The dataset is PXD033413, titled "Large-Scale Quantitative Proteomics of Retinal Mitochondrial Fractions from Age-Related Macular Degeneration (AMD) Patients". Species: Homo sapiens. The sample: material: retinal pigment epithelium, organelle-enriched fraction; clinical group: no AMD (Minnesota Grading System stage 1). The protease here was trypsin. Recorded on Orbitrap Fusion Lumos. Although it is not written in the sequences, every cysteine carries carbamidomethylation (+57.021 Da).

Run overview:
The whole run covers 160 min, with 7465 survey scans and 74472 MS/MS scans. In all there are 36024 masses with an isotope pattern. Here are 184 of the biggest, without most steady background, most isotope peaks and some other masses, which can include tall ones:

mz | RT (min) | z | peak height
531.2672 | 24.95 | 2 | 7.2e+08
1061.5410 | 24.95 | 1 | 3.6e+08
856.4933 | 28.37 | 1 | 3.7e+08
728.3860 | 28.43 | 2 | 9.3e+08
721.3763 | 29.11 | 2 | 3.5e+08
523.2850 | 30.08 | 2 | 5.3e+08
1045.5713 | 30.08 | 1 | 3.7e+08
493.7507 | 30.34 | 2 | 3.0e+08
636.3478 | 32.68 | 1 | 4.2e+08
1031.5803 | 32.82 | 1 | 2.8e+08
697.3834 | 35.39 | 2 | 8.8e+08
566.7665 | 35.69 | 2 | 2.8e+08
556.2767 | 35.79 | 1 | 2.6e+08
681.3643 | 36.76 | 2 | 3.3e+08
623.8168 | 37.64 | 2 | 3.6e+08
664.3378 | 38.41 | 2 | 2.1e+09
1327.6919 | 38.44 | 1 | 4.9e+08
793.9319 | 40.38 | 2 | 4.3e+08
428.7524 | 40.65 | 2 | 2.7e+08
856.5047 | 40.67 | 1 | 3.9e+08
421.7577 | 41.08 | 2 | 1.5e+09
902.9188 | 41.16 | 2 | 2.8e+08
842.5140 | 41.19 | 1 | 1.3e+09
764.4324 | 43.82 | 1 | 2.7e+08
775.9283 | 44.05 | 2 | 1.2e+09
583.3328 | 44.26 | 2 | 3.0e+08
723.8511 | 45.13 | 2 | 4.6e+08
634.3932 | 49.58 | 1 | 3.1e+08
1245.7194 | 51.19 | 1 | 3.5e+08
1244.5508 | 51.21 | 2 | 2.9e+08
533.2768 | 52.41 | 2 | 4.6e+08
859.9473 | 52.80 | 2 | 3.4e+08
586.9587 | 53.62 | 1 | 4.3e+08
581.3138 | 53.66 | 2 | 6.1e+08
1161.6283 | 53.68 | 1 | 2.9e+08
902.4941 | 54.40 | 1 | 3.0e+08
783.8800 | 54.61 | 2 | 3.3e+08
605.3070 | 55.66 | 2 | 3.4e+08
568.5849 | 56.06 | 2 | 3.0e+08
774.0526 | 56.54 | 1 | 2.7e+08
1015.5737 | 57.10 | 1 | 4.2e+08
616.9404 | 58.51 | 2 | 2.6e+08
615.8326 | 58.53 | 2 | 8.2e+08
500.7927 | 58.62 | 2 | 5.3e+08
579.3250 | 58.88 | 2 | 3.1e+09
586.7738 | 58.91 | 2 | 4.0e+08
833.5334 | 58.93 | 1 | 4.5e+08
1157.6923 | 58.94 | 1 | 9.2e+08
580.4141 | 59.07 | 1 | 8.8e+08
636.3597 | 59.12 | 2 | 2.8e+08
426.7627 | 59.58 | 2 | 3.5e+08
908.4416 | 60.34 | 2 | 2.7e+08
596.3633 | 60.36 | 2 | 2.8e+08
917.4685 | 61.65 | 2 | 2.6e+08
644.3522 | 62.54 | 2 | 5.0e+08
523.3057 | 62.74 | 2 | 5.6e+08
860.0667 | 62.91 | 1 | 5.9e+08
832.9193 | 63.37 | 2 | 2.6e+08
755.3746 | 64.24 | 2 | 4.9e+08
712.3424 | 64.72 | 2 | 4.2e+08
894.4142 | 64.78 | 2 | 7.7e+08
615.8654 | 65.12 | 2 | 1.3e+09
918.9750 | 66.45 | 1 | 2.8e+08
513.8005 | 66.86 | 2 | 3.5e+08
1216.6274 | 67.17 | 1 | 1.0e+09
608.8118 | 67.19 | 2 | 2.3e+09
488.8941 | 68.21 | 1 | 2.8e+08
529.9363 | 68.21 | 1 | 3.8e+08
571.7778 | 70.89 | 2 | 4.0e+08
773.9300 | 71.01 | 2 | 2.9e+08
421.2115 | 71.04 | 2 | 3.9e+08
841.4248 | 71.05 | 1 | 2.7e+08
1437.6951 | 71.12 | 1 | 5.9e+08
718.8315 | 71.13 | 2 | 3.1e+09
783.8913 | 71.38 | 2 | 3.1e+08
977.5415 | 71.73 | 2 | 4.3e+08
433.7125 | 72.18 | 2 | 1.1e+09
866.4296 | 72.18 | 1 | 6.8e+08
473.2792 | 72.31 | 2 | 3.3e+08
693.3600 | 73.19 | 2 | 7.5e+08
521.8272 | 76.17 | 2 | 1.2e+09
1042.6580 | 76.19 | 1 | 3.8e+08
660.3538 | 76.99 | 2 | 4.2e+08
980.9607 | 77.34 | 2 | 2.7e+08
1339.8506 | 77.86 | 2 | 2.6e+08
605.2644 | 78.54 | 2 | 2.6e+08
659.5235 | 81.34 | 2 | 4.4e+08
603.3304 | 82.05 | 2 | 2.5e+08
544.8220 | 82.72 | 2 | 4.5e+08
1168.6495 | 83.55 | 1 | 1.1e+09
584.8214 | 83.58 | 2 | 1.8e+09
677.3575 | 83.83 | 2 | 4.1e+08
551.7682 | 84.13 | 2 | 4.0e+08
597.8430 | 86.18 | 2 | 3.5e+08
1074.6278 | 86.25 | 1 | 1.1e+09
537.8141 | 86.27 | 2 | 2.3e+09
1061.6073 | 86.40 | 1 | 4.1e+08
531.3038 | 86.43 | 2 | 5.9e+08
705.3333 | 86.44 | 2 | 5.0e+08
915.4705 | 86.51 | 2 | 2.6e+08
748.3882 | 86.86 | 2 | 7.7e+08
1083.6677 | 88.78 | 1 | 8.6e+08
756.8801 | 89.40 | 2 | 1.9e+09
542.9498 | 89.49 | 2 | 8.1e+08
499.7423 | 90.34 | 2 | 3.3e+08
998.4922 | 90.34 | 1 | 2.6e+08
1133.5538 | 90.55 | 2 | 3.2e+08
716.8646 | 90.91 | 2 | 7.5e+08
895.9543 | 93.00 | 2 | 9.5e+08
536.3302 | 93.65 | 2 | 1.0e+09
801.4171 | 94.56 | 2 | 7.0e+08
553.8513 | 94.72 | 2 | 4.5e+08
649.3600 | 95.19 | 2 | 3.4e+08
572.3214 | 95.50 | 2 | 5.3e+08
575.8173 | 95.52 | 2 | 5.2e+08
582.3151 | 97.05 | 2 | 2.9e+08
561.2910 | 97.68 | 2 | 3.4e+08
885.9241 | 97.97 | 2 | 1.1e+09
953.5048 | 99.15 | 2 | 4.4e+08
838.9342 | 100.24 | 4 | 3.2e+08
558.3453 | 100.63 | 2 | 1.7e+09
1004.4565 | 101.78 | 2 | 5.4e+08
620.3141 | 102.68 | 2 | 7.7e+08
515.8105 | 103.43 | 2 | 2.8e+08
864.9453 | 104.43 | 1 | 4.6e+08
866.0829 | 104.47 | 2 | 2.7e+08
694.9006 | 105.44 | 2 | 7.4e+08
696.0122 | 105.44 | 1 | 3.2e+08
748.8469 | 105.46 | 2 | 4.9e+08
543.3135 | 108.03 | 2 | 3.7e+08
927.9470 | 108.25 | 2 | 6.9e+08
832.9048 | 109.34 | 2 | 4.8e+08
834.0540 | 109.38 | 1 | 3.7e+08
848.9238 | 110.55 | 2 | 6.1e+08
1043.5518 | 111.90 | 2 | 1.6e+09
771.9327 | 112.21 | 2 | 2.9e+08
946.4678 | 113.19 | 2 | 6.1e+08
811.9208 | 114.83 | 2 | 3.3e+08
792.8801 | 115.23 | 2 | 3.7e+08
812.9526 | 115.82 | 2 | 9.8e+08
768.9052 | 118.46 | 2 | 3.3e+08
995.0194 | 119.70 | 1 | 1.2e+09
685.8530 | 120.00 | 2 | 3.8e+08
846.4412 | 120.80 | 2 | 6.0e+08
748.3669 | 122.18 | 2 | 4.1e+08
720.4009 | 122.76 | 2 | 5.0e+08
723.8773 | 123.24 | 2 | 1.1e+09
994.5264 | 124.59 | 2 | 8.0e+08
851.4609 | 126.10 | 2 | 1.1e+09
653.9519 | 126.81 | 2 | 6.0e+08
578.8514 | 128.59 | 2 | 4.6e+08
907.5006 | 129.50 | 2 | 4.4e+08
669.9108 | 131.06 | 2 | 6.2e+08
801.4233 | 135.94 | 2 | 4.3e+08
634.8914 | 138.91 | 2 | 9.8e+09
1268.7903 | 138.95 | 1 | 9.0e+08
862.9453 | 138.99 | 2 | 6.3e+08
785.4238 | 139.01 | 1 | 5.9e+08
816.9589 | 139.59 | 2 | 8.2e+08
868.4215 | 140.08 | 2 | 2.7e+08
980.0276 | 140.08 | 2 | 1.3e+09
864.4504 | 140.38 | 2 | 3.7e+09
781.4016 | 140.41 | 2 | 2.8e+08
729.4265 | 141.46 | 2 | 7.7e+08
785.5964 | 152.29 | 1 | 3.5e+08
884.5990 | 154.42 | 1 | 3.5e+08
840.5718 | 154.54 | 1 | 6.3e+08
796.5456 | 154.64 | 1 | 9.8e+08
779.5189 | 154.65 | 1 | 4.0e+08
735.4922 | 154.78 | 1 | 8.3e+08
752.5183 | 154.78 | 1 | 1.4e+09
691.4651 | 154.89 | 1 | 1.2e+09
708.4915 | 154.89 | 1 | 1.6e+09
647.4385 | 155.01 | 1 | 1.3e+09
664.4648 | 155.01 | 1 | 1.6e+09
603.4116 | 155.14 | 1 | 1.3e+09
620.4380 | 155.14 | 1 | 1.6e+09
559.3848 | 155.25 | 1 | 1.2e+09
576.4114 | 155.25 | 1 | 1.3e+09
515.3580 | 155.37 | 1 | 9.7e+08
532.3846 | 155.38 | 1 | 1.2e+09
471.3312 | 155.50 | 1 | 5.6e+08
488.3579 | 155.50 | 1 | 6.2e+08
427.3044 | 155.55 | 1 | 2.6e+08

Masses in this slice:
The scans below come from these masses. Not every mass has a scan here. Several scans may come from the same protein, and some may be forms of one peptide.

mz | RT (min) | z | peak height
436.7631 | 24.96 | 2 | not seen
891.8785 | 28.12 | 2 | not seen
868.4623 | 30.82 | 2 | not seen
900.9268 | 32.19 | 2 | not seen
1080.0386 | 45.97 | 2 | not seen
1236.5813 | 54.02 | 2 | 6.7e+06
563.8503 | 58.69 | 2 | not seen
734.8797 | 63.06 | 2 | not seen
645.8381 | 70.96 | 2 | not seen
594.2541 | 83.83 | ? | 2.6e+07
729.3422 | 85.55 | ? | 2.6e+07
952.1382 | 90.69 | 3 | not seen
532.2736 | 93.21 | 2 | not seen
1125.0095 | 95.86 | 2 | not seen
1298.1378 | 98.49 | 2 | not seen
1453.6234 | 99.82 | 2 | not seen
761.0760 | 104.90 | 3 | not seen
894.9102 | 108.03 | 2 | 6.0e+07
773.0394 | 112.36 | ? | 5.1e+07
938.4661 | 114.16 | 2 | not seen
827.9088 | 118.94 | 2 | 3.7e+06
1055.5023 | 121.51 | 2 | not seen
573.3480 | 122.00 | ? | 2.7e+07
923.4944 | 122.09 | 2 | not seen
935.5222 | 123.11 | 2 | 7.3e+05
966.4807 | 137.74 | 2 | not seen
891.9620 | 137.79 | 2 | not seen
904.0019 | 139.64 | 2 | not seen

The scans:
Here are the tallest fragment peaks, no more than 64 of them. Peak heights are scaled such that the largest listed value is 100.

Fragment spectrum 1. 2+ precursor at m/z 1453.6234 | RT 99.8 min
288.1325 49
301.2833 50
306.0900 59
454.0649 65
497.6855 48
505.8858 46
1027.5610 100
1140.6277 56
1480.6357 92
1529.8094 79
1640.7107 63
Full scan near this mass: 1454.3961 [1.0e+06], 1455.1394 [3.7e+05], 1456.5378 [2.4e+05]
Matches:
* VMGIVENMSGFTCPHCTECTSVFSR: 60%
* another sequence or form: 40%
Protein: Cytosolic Fe-S cluster assembly factor NUBP2 (NUBP2, Q9Y5Y2), if the peptide is right
Interpreted peaks: 1480.6357 (y12) | 288.1325 (b3)

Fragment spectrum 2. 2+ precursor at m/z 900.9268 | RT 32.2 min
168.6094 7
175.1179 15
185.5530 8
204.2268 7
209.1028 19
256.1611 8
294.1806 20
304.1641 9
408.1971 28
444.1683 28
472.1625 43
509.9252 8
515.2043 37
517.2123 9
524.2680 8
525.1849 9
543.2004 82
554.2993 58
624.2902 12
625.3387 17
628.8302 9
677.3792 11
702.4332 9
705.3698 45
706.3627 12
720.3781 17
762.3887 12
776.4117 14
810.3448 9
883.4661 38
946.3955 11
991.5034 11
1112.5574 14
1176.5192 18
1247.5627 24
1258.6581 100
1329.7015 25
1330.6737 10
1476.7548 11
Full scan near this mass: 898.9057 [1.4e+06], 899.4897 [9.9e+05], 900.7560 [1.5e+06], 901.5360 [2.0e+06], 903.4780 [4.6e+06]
Matches:
* SSCHAPAVTQHAPYFK: 90%
Protein: Thioredoxin-dependent peroxide reductase, mitochondrial (PRDX3, P30048)
Interpreted peaks: 1258.6581 (y11) | 543.2004 (b5) | 554.2993 (y4) | 472.1625 (b4) | 515.2043 (a5) | 444.1683 (a4) | 1329.7015 (y12) | 1247.5627 (b12) | 294.1806 (y2) | 209.1028 (HA internal) | 1176.5192 (b11) | 625.3387 (y5) | 624.2902 (b12²⁺) | 762.3887 (y6) | 991.5034 (y8) | 525.1849 (b5-H2O) | 810.3448 (b8)

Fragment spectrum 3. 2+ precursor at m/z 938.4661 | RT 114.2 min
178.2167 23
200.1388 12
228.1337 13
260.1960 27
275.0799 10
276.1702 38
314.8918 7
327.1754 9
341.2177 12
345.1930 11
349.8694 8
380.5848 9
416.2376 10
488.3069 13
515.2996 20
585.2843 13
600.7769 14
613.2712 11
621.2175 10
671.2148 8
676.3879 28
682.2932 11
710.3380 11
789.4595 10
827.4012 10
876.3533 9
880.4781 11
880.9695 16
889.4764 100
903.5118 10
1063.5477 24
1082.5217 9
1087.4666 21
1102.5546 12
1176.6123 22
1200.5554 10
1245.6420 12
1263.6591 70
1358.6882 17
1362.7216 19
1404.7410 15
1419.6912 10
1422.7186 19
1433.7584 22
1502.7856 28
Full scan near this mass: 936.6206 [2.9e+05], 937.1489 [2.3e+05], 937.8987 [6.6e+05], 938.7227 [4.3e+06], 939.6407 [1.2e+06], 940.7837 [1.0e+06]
Matches:
* KFS(+79.97)AVSLCNISTEVLK: 98%
Protein: Rab effector MyRIP (MYRIP, Q8NFW9)
Interpreted peaks: 889.4764 (precursor-H3PO4²⁺) | 1263.6591 (y11) | 276.1702 (b2) | 676.3879 (y6) | 1502.7856 (y14-H3PO4) | 260.1960 (y2) | 1063.5477 (y9) | 1176.6123 (y10) | 1433.7584 (y13) | 1087.4666 (b9) | 515.2996 (b5-H3PO4) | 1362.7216 (y12) | 600.7769 (b10²⁺) | 488.3069 (y4) | 228.1337 (NI internal) | 1245.6420 (y11-H2O) | 200.1388 (NI-CO internal) | 1102.5546 (b10-H3PO4) | 613.2712 (b5) | 710.3380 (b13-H3PO4²⁺) | 682.2932 (b6-H2O) | 345.1930 (b3-H3PO4) | 1419.6912 (b13-H3PO4) | 275.0799 (CN internal) | 1200.5554 (b10) | 903.5118 (y8) | 789.4595 (y7)

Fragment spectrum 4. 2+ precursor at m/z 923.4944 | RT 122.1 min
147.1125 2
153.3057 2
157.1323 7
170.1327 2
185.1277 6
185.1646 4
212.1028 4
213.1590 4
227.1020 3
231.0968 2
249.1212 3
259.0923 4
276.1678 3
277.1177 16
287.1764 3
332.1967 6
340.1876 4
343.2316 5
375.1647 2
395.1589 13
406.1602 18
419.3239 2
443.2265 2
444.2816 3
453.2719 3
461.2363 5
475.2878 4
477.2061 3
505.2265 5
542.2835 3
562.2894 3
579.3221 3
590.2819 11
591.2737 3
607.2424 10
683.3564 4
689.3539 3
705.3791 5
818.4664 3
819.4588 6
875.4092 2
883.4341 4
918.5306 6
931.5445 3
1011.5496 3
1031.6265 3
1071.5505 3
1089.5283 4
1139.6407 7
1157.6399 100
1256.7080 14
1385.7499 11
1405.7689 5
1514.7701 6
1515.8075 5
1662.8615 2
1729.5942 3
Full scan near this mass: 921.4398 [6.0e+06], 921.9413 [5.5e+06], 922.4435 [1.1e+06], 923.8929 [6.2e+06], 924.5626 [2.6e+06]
Matches:
* ALFEEVPELLTEAEKK: 99%
Protein: Bifunctional purine biosynthesis protein ATIC (ATIC, P31939)
Interpreted peaks: 1157.6399 (y10) | 406.1602 (FEE internal) | 277.1177 (FE internal) | 1256.7080 (y11) | 590.2819 (b5) | 1385.7499 (y12) | 1139.6407 (y10-H2O) | 157.1323 (a2) | 332.1967 (b3) | 185.1277 (b2) | 705.3791 (y6) | 461.2363 (b4) | 505.2265 (FEEV internal) | 683.3564 (PELLTE internal) | 475.2878 (y4) | 340.1876 (PEL internal) | 259.0923 (EE internal) | 818.4664 (y7) | 579.3221 (y10²⁺) | 689.3539 (b6) | 227.1020 (PE internal) | 562.2894 (a5) | 931.5445 (y8) | 249.1212 (FE-CO internal) | 453.2719 (PELL internal) | 443.2265 (b4-H2O) | 231.0968 (TE internal) | 147.1125 (y1)
Looks chimeric with: FKPSYVHSFGLTPNYIVFVETPVK/3 at m/z 923.83, with 276.1678 (b2) | 343.2316 (y3) | 444.2816 (y4) | 819.4588 (y7) | 918.5306 (y8) | 1405.7689 (y12)

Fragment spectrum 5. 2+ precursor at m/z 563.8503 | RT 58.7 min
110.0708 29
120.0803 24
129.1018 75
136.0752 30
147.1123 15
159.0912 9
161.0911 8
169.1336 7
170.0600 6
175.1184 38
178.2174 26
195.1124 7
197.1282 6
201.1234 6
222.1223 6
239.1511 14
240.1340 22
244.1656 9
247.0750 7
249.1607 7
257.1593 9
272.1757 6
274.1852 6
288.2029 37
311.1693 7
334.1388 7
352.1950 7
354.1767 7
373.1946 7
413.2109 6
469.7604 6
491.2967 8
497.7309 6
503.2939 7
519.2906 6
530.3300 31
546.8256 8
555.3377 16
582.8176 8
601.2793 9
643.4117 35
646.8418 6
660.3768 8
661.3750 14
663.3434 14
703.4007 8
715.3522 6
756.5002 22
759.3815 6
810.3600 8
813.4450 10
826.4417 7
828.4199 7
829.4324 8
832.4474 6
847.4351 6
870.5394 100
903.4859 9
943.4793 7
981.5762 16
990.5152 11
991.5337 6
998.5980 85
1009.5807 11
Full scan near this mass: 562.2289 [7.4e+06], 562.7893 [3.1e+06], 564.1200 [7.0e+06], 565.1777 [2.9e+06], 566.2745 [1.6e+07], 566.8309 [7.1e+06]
Matches:
* KQNLLLELR: 99%
Protein: BBSome complex member BBS2 (BBS2, Q9BXC9)
Interpreted peaks: 870.5394 (y7) | 998.5980 (y8) | 175.1184 (y1) | 288.2029 (y2) | 643.4117 (y5) | 530.3300 (y4) | 756.5002 (y6) | 240.1340 (b2-NH3) | 981.5762 (y8-NH3) | 555.3377 (precursor-NH3²⁺) | 239.1511 (b2-H2O) | 257.1593 (b2) | 354.1767 (b3-NH3)

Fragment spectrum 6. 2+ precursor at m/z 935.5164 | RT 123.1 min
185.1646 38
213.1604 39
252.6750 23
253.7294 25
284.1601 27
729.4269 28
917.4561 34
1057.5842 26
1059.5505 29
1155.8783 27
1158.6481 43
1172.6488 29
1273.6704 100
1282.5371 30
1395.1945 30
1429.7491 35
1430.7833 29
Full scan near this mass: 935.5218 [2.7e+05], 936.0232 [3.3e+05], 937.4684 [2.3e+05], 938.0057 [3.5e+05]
Matches:
* VLLDGVDTSQLELAQLR: 90%
Protein: ATP-binding cassette sub-family C member 10 (ABCC10, Q5T3U5)
Interpreted peaks: 1273.6704 (y11) | 1158.6481 (y10) | 213.1604 (b2) | 185.1646 (a2) | 1429.7491 (y13) | 729.4269 (y6) | 1057.5842 (y9)

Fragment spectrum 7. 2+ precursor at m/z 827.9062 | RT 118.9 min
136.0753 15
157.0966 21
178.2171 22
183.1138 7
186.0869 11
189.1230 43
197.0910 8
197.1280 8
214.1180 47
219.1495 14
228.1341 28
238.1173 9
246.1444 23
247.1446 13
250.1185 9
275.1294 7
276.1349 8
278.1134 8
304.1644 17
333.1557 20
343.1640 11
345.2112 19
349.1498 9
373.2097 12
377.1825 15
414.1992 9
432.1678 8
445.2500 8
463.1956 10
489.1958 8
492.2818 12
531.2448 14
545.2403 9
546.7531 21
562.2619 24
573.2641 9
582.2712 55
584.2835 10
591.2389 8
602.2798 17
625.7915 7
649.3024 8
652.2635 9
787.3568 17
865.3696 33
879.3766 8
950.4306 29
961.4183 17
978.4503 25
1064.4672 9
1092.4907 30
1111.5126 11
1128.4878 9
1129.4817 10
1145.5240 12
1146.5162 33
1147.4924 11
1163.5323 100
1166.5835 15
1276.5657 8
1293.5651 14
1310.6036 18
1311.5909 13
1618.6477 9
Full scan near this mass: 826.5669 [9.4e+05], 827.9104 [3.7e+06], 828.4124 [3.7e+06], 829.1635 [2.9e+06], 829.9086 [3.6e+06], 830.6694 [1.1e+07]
Matches:
* VNYGQSTDINAFVGAV: 99%
Protein: Prenylcysteine oxidase 1 (PCYOX1, Q9UHG3)
Interpreted peaks: 1163.5323 (b11) | 214.1180 (b2) | 189.1230 (y2) | 865.3696 (b8) | 1146.5162 (b11-NH3) | 1092.4907 (b10) | 228.1341 (y3-H2O) | 978.4503 (b9) | 562.2619 (b5) | 246.1444 (y3) | 157.0966 (VG internal) | 333.1557 (NAF internal) | 345.2112 (y4) | 1310.6036 (b12) | 961.4183 (b9-NH3) | 304.1644 (FVG internal) | 136.0753 (imm(Y)) | 377.1825 (b3) | 1293.5651 (b12-NH3) | 219.1495 (FV-CO internal) | 247.1446 (FV internal) | 1145.5240 (b11-H2O) | 492.2818 (y5) | 186.0869 (GQ internal) | 343.1640 (DIN internal) | 463.1956 (NYGQ internal) | 349.1498 (YGQ internal) | 250.1185 (NY-CO internal) | 545.2403 (b5-NH3) | 414.1992 (DINA internal) | 278.1134 (NY internal) | 649.3024 (b6) | 197.0910 (b2-NH3)

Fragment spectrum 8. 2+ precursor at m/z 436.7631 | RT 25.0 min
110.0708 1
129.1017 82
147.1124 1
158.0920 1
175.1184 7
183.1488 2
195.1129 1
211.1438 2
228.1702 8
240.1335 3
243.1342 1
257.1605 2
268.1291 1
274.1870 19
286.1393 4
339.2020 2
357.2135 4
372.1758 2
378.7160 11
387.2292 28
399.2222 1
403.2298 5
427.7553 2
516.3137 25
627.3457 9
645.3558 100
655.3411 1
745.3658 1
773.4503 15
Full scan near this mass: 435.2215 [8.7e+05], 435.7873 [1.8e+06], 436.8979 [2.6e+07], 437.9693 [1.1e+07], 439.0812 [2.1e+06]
Matches:
* VKELEVR: 99%
Protein: Tetratricopeptide repeat protein 17 (TTC17, Q96AE7) (or a close relative)
Interpreted peaks: 645.3558 (y5) | 387.2292 (y6²⁺) | 516.3137 (y4) | 274.1870 (y2) | 773.4503 (y6) | 378.7160 (y6-NH3²⁺) | 627.3457 (y5-H2O) | 228.1702 (b2) | 175.1184 (y1) | 403.2298 (y3) | 357.2135 (b3) | 257.1605 (y2-NH3) | 427.7553 (precursor-H2O²⁺) | 211.1438 (b2-NH3) | 372.1758 (ELE internal) | 339.2020 (b3-H2O) | 243.1342 (EL internal) | 158.0920 (y1-NH3)

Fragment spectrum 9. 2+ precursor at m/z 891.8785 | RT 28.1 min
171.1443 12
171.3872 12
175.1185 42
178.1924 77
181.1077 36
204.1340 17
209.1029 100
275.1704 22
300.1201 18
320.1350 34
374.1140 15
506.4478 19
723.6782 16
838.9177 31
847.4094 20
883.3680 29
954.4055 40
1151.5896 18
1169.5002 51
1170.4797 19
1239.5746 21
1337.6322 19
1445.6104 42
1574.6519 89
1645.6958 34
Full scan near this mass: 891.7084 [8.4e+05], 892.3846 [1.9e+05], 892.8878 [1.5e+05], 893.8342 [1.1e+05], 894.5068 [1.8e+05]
Matches:
* HAEFESQCAQYAADR: 90%
Protein: Neurobeachin (NBEA, Q8NFP9)
Interpreted peaks: 209.1029 (b2) | 1574.6519 (y13) | 1169.5002 (y10) | 175.1185 (y1) | 1445.6104 (y12) | 954.4055 (y8) | 181.1077 (a2) | 1645.6958 (y14) | 320.1350 (b3-H2O) | 883.3680 (precursor-NH3²⁺)

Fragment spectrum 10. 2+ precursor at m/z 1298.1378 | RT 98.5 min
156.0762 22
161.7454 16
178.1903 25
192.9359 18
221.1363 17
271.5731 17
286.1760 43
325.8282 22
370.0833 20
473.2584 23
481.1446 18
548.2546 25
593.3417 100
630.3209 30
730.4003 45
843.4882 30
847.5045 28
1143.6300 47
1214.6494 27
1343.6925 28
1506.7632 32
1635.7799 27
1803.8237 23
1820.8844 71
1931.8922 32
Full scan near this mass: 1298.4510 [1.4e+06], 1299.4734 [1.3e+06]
Matches:
* LATMMVQGQEYEAGGSVIHPLNLH: 99%
Protein: Prenylcysteine oxidase 1 (PCYOX1, Q9UHG3)
Interpreted peaks: 593.3417 (y5) | 1820.8844 (y17) | 1143.6300 (y11) | 730.4003 (y6) | 286.1760 (b3) | 1506.7632 (y14) | 1931.8922 (y18-NH3) | 843.4882 (y7) | 1343.6925 (y13) | 1214.6494 (y12) | 1635.7799 (y15) | 548.2546 (b5) | 156.0762 (y1)

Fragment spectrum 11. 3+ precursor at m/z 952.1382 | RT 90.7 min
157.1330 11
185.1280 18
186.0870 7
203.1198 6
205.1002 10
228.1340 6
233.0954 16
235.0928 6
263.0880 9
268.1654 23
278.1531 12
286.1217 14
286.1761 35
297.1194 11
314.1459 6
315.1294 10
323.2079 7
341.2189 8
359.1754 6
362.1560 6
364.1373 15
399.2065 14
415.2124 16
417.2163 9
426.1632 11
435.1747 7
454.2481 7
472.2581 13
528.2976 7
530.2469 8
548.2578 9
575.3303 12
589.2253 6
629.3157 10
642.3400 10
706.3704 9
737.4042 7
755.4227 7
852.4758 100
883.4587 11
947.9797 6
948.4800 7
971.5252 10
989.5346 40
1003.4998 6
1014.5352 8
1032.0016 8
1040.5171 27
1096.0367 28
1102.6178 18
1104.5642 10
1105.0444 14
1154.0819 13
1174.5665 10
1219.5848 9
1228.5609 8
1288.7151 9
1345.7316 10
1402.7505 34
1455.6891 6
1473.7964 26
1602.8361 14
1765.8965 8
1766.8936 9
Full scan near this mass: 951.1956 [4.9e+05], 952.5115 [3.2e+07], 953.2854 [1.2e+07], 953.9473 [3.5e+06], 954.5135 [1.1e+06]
Against scan 10, this peptide measures about 259.13 Da heavier. The peaks in common include scan 10's b3 and b5. Moved by the same mass: scan 10's y1 to 415.2124 (y3 here), y5 to 852.4758 (y7 here), y6 to 989.5346 (y8 here), y7 to 1102.6178 (y9 here), y11 to 1402.7505 (y13 here).
Matches:
* LATMMVQGQEYEAGGSVIHPLNLHMK: 99%
Protein: Prenylcysteine oxidase 1 (PCYOX1, Q9UHG3)
Interpreted peaks: 852.4758 (y7) | 989.5346 (y8) | 286.1761 (b3) | 1402.7505 (y13) | 1096.0367 (y20-NH3²⁺) | 1040.5171 (y19²⁺) | 1473.7964 (y14) | 268.1654 (b3-H2O) | 185.1280 (b2) | 1102.6178 (y9) | 233.0954 (TM internal) | 415.2124 (y3) | 364.1373 (TMM internal) | 1602.8361 (y15) | 399.2065 (b4-H2O) | 1154.0819 (y21²⁺) | 575.3303 (PLNLH internal) | 278.1531 (y2) | 297.1194 (GQE-H2O internal) | 883.4587 (y16²⁺) | 157.1330 (a2) | 315.1294 (GQE internal) | 642.3400 (y5) | 1345.7316 (y12) | 205.1002 (TM-CO internal) | 629.3157 (b6-H2O) | 1766.8936 (y16 13C) | 548.2578 (b5) | 417.2163 (b4) | 706.3704 (PLNLHM internal) | 263.0880 (MM internal) | 1288.7151 (y11) | 341.2189 (LNL internal) | 1765.8965 (y16) | 1032.0016 (y19-NH3²⁺) | 530.2469 (b5-H2O) | 948.4800 (y17²⁺ 13C) | 435.1747 (ATMM internal) | 737.4042 (y14²⁺) | 186.0870 (QG internal) | 755.4227 (y6) | 528.2976 (y4) | 314.1459 (QGQ internal) | 359.1754 (MVQ internal) | 1003.4998 (y18-NH3²⁺) | 235.0928 (MM-CO internal) | 947.9797 (y17²⁺) | 362.1560 (MMV internal) | 228.1340 (VQ internal)

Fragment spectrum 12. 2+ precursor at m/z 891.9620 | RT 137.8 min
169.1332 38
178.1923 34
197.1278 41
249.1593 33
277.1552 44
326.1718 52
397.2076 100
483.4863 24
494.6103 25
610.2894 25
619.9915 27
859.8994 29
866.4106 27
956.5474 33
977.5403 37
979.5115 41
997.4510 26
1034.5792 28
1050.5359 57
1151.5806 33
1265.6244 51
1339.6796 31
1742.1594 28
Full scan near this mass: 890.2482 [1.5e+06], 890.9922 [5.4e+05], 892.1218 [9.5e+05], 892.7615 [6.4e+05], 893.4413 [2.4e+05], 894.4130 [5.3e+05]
Matches:
* YLLQNTALEVFMANR: 90%
Protein: Neurobeachin (NBEA, Q8NFP9)
Interpreted peaks: 1050.5359 (y9) | 1265.6244 (y11) | 277.1552 (b2) | 979.5115 (y8) | 249.1593 (a2) | 1151.5806 (y10) | 866.4106 (y7)

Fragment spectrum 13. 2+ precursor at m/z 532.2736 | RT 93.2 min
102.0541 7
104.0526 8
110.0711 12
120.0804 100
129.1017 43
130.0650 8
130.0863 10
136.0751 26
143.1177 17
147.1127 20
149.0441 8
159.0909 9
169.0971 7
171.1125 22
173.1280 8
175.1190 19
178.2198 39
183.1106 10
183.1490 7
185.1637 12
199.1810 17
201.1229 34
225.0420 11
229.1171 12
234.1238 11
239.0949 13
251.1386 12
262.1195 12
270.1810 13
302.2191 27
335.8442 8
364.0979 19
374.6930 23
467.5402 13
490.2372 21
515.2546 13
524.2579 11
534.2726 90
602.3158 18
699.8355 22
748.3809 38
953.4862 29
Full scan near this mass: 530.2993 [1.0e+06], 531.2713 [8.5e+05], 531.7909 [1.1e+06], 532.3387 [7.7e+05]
Matches: unknown

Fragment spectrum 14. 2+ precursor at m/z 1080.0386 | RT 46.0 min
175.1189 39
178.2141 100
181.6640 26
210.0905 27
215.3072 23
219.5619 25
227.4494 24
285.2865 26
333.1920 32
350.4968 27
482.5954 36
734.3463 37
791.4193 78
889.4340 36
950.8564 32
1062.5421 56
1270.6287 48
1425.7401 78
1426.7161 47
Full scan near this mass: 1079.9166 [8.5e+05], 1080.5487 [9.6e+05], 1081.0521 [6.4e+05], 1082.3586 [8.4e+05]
Matches:
* AVYEDRPPGSVVPTSAAEASR: 90%
Protein: WD repeat-containing protein 13 (WDR13, Q9H1Z4)
Interpreted peaks: 1425.7401 (y15) | 791.4193 (y16²⁺) | 1270.6287 (b12) | 175.1189 (y1) | 734.3463 (b6) | 889.4340 (y9) | 333.1920 (y3)

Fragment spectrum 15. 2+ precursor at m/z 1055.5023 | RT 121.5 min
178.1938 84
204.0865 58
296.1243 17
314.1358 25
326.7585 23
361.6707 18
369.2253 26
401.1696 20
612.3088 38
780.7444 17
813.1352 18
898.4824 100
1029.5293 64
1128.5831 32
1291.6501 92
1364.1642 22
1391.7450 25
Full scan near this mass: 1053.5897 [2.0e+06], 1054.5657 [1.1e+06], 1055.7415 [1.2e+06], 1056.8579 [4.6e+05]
Matches:
* GDFPTDSVYVMPTVTMPPR: 90%
Protein: Unconventional myosin-VIIa (MYO7A, Q13402)
Interpreted peaks: 898.4824 (y8) | 1291.6501 (y11) | 1029.5293 (y9) | 1128.5831 (y10) | 369.2253 (y3) | 314.1358 (PTD internal) | 401.1696 (PTDS internal) | 296.1243 (PTD-H2O internal)

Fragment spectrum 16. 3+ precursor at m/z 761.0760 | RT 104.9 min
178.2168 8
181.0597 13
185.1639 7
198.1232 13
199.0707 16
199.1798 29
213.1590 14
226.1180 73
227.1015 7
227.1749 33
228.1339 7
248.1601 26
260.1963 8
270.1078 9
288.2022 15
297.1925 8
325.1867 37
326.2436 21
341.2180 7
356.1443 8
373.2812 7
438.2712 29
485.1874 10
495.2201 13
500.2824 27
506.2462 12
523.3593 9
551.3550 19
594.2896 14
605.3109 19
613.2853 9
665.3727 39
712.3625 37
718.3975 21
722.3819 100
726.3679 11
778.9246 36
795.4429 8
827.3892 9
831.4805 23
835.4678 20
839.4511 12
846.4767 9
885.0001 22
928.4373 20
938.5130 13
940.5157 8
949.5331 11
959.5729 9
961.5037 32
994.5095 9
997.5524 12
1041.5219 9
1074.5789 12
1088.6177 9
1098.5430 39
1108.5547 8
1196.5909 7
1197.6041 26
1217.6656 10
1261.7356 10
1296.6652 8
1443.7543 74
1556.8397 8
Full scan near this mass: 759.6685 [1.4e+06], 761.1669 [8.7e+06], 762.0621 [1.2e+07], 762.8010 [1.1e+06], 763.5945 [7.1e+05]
Matches:
* ESAPQVLLPEEEKIIVEETK: 99%
Protein: Isoform 1 of Rho guanine nucleotide exchange factor 7 (ARHGEF7, Q14155-1) (or a close relative)
Interpreted peaks: 722.3819 (y12²⁺) | 1443.7543 (y12) | 665.3727 (y17³⁺) | 325.1867 (PQV internal) | 778.9246 (y13²⁺) | 438.2712 (PQVL internal) | 248.1601 (y2) | 831.4805 (y7) | 885.0001 (y15²⁺) | 326.2436 (VLL internal) | 718.3975 (y6) | 835.4678 (y14²⁺) | 605.3109 (y5) | 551.3550 (PQVLL internal) | 199.0707 (b2-H2O) | 594.2896 (b6-H2O) | 495.2201 (b5-H2O) | 997.5524 (y17²⁺) | 506.2462 (y4) | 726.3679 (PEEEKI internal) | 485.1874 (PEEE internal) | 1217.6656 (y10) | 613.2853 (PEEEK internal) | 1088.6177 (y9) | 959.5729 (y8) | 270.1078 (b3-H2O) | 940.5157 (y16-NH3²⁺) | 1556.8397 (y13) | 356.1443 (PEE internal) | 341.2180 (QVL internal)
Looks chimeric with: IITHPNFNGNTLDNDIMLIK/3 at m/z 761.73, with 227.1749 (b2) | 260.1963 (y2) | 373.2812 (y3) | 846.4767 (y7) | 961.5037 (y8) | 994.5095 (b9) | 1074.5789 (y9) | 1108.5547 (b10)

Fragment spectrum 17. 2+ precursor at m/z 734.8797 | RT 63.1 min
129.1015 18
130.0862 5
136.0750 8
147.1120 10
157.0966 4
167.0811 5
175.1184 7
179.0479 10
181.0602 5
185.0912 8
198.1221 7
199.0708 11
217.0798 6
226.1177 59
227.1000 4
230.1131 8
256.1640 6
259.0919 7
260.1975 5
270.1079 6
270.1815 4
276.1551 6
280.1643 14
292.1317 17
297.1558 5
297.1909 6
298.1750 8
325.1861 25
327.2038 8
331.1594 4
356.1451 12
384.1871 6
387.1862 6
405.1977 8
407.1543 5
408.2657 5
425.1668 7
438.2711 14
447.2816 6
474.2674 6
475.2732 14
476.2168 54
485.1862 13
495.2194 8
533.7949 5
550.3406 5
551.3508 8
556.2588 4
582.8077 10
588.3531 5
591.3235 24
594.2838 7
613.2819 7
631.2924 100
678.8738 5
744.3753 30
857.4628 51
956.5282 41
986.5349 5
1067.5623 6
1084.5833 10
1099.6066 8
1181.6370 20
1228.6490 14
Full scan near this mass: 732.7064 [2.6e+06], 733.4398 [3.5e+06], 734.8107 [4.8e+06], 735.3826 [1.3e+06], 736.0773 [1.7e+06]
Compared with scan 16, the neutral mass is about 812.46 Da lighter. Shifted by that mass: that scan's y8 to 147.1120 (y1 here), y9 to 276.1551 (y2 here), y10 to 405.1977 (y3 here), y12 to 631.2924 (y5 here), y13 to 744.3753 (y6 here).
Matches:
* ESAPQVLLPEEEK: 99%
Protein: Isoform 1 of Rho guanine nucleotide exchange factor 7 (ARHGEF7, Q14155-1) (or a close relative)
Interpreted peaks: 631.2924 (y5) | 226.1177 (PQ internal) | 857.4628 (y7) | 956.5282 (y8) | 744.3753 (y6) | 325.1861 (PQV internal) | 591.3235 (y10²⁺) | 1181.6370 (y10) | 129.1015 (y1-H2O) | 438.2711 (PQVL internal) | 485.1862 (PEEE internal) | 356.1451 (PEE internal) | 199.0708 (b2-H2O) | 582.8077 (y10-NH3²⁺) | 1084.5833 (y9) | 147.1120 (y1) | 495.2194 (b5-H2O) | 551.3508 (PQVLL internal) | 405.1977 (y3) | 259.0919 (EE internal) | 594.2838 (b6-H2O) | 613.2819 (y5-H2O) | 198.1221 (PQ-CO internal) | 1067.5623 (y9-NH3) | 276.1551 (y2) | 217.0798 (b2) | 387.1862 (y3-H2O) | 384.1871 (SAPQ internal) | 270.1079 (b3-H2O) | 297.1558 (APQ internal) | 130.0862 (y1-NH3) | 533.7949 (y9-H2O²⁺) | 227.1000 (PE internal)

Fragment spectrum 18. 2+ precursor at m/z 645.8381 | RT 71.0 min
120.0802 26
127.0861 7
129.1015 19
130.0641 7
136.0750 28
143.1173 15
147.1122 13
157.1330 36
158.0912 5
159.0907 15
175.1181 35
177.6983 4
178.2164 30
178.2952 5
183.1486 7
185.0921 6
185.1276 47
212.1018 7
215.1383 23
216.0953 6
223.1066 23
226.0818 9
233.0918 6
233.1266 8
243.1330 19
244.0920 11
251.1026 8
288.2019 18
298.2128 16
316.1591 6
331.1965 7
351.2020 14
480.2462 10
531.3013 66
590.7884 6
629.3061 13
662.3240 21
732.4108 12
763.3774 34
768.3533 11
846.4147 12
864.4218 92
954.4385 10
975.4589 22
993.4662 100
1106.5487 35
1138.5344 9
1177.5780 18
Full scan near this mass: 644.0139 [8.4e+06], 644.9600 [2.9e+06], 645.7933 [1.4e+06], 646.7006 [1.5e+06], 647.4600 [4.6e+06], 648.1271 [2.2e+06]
Matches:
* LAIETTMNEIR: 99%
Protein: KICSTOR complex protein SZT2 (SZT2, Q5T011)
Interpreted peaks: 993.4662 (y8) | 864.4218 (y7) | 185.1276 (b2) | 157.1330 (a2) | 175.1181 (y1) | 1106.5487 (y9) | 763.3774 (y6) | 215.1383 (IE-CO internal) | 975.4589 (y8-H2O) | 662.3240 (y5) | 243.1330 (IE internal) | 288.2019 (y2) | 1177.5780 (y10) | 298.2128 (b3) | 846.4147 (y7-H2O) | 244.0920 (NE internal) | 226.0818 (NE-H2O internal) | 216.0953 (NE-CO internal) | 158.0912 (y1-NH3)

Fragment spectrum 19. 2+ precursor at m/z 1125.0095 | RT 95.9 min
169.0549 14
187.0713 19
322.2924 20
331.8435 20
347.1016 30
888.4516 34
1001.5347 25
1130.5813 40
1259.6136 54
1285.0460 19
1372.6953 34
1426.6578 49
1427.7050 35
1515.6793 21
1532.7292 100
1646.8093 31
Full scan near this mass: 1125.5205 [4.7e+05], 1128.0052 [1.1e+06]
Matches:
* DAGECAICLEELQQGDTIAR: 90%
Protein: E3 ubiquitin-protein ligase ZNRF2 (ZNRF2, Q8NHG8)
Interpreted peaks: 1532.7292 (y13) | 1259.6136 (y11) | 1130.5813 (y10) | 1372.6953 (y12) | 888.4516 (y8) | 347.1016 (GEC internal) | 1001.5347 (y9) | 187.0713 (b2)

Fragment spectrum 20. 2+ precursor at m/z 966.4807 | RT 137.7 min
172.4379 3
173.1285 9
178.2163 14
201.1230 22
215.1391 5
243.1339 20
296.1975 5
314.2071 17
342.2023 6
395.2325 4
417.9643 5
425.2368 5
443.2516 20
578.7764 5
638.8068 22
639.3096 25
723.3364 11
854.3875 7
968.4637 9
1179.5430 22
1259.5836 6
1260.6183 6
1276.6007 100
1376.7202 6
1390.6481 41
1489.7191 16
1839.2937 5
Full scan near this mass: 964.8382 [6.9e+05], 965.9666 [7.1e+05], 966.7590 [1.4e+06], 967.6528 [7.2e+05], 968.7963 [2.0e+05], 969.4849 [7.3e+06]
Matches:
* SLLEVNPPDLMSCLTSR: 99%
Protein: Unconventional myosin-VIIa (MYO7A, Q13402)
Interpreted peaks: 1276.6007 (y11) | 1390.6481 (y12) | 639.3096 (y11²⁺ 13C) | 638.8068 (y11²⁺) | 1179.5430 (y10) | 201.1230 (b2) | 443.2516 (b4) | 243.1339 (LE internal) | 314.2071 (b3) | 1489.7191 (y13) | 723.3364 (y6) | 173.1285 (a2) | 854.3875 (y7) | 1259.5836 (y11-NH3) | 342.2023 (LEV internal) | 425.2368 (b4-H2O) | 215.1391 (LT internal) | 296.1975 (b3-H2O)

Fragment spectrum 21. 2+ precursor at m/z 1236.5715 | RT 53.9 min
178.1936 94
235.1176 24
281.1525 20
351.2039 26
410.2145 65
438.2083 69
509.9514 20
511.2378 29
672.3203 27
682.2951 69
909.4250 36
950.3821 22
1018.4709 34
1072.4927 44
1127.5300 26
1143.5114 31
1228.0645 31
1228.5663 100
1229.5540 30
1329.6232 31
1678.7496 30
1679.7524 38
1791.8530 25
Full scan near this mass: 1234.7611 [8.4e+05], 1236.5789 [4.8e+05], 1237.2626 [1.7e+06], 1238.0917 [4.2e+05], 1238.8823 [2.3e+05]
Matches: unassigned

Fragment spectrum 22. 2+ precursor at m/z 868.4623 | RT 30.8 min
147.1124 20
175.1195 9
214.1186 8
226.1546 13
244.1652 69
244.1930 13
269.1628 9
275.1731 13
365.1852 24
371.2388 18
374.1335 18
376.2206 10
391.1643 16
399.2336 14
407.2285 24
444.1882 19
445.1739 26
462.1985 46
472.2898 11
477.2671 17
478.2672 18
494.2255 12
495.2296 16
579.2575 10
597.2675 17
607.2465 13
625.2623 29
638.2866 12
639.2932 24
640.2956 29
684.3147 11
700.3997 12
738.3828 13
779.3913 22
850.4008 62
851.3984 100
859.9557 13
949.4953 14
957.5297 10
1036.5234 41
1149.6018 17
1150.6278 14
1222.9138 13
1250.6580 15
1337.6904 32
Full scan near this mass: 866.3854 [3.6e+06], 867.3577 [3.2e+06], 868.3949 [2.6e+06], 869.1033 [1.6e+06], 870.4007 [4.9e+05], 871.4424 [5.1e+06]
Matches:
* KGNVSTISGLSSQTTGAK: 99%
Protein: Neurobeachin (NBEA, Q8NFP9)
Interpreted peaks: 1036.5234 (y11) | 1337.6904 (y14) | 779.3913 (y8) | 147.1124 (y1) | 371.2388 (a4) | 477.2671 (y5) | 1149.6018 (y12) | 1250.6580 (y13) | 399.2336 (b4) | 949.4953 (y10) | 275.1731 (y3) | 859.9557 (precursor-NH3²⁺) | 700.3997 (b7) | 376.2206 (y4) | 957.5297 (b10)

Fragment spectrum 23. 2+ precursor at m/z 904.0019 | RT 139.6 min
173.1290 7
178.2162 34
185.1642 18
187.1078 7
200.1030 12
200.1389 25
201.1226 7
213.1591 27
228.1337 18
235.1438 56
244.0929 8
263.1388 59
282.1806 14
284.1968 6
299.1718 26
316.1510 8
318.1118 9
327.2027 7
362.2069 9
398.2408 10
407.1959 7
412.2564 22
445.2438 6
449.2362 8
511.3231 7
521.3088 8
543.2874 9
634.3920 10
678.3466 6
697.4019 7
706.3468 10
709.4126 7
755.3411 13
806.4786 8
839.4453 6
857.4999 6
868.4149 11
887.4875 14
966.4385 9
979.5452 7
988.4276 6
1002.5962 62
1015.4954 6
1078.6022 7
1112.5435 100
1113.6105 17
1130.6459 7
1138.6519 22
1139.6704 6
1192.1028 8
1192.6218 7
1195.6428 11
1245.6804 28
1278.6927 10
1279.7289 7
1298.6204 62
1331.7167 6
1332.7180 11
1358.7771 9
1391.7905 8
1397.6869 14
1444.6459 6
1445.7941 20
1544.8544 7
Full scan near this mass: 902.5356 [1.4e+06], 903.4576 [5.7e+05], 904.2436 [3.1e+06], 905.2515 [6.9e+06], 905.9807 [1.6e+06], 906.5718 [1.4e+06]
Matches:
* VYVSLDQPVTALNLFK: 99%
Protein: Tetratricopeptide repeat protein 8 (TTC8, Q8TAM2)
Interpreted peaks: 1002.5962 (y9) | 263.1388 (b2) | 235.1438 (a2) | 1245.6804 (y11) | 299.1718 (ALN internal) | 412.2564 (ALNL internal) | 1445.7941 (y13) | 1113.6105 (y10-NH3) | 634.3920 (y5) | 362.2069 (b3) | 1358.7771 (y12) | 806.4786 (y7) | 521.3088 (y4) | 449.2362 (b4) | 316.1510 (SLD internal) | 1544.8544 (y14) | 1130.6459 (y10)

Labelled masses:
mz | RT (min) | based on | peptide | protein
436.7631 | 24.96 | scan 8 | VKELEVR | TTC17 (or a close relative)
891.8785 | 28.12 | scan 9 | HAEFESQCAQYAADR | NBEA
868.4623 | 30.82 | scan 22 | KGNVSTISGLSSQTTGAK | NBEA
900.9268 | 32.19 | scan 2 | SSCHAPAVTQHAPYFK | PRDX3
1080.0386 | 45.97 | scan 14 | AVYEDRPPGSVVPTSAAEASR | WDR13
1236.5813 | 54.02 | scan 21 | no label | -
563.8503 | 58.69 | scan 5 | KQNLLLELR | BBS2
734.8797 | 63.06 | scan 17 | ESAPQVLLPEEEK | ARHGEF7 (or a close relative)
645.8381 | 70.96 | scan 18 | LAIETTMNEIR | SZT2
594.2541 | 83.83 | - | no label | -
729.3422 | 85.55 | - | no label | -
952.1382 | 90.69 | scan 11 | LATMMVQGQEYEAGGSVIHPLNLHMK | PCYOX1
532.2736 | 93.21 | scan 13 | no label | -
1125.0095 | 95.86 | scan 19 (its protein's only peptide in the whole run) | DAGECAICLEELQQGDTIAR | ZNRF2 (rests on one peptide)
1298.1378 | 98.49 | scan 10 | LATMMVQGQEYEAGGSVIHPLNLH | PCYOX1
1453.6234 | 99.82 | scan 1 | VMGIVENMSGFTCPHCTECTSVFSR (uncertain) | NUBP2, if the peptide is right
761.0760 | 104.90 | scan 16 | ESAPQVLLPEEEKIIVEETK | ARHGEF7 (or a close relative)
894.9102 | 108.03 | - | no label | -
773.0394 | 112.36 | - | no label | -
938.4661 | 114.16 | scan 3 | KFS(+79.97)AVSLCNISTEVLK | MYRIP
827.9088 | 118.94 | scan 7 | VNYGQSTDINAFVGAV | PCYOX1
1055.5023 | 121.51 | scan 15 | GDFPTDSVYVMPTVTMPPR | MYO7A
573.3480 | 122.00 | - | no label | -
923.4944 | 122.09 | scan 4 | ALFEEVPELLTEAEKK | ATIC
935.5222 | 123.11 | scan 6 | VLLDGVDTSQLELAQLR | ABCC10
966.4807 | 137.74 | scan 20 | SLLEVNPPDLMSCLTSR | MYO7A
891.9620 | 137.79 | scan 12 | YLLQNTALEVFMANR | NBEA
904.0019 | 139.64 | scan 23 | VYVSLDQPVTALNLFK | TTC8

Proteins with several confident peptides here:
- Scans 7, 10 and 11: 3 peptides of Prenylcysteine oxidase 1 (PCYOX1, Q9UHG3). These scans cover residues 75-100 and 223-238 of its 505 residues.
- Scans 9, 12 and 22: 3 peptides of Neurobeachin (NBEA, Q8NFP9). These scans cover residues 978-995, 2000-2014 and 2220-2234 of its 2946 residues.
- Scans 15 and 20: 2 peptides of Unconventional myosin-VIIa (MYO7A, Q13402). These scans cover residues 357-373 and 1660-1678 of its 2215 residues.
- Scans 16 and 17: 2 peptides of Isoform 1 of Rho guanine nucleotide exchange factor 7 (ARHGEF7, Q14155-1). These scans cover residues 559-578 of its 646 residues. Each could also come from a close relative.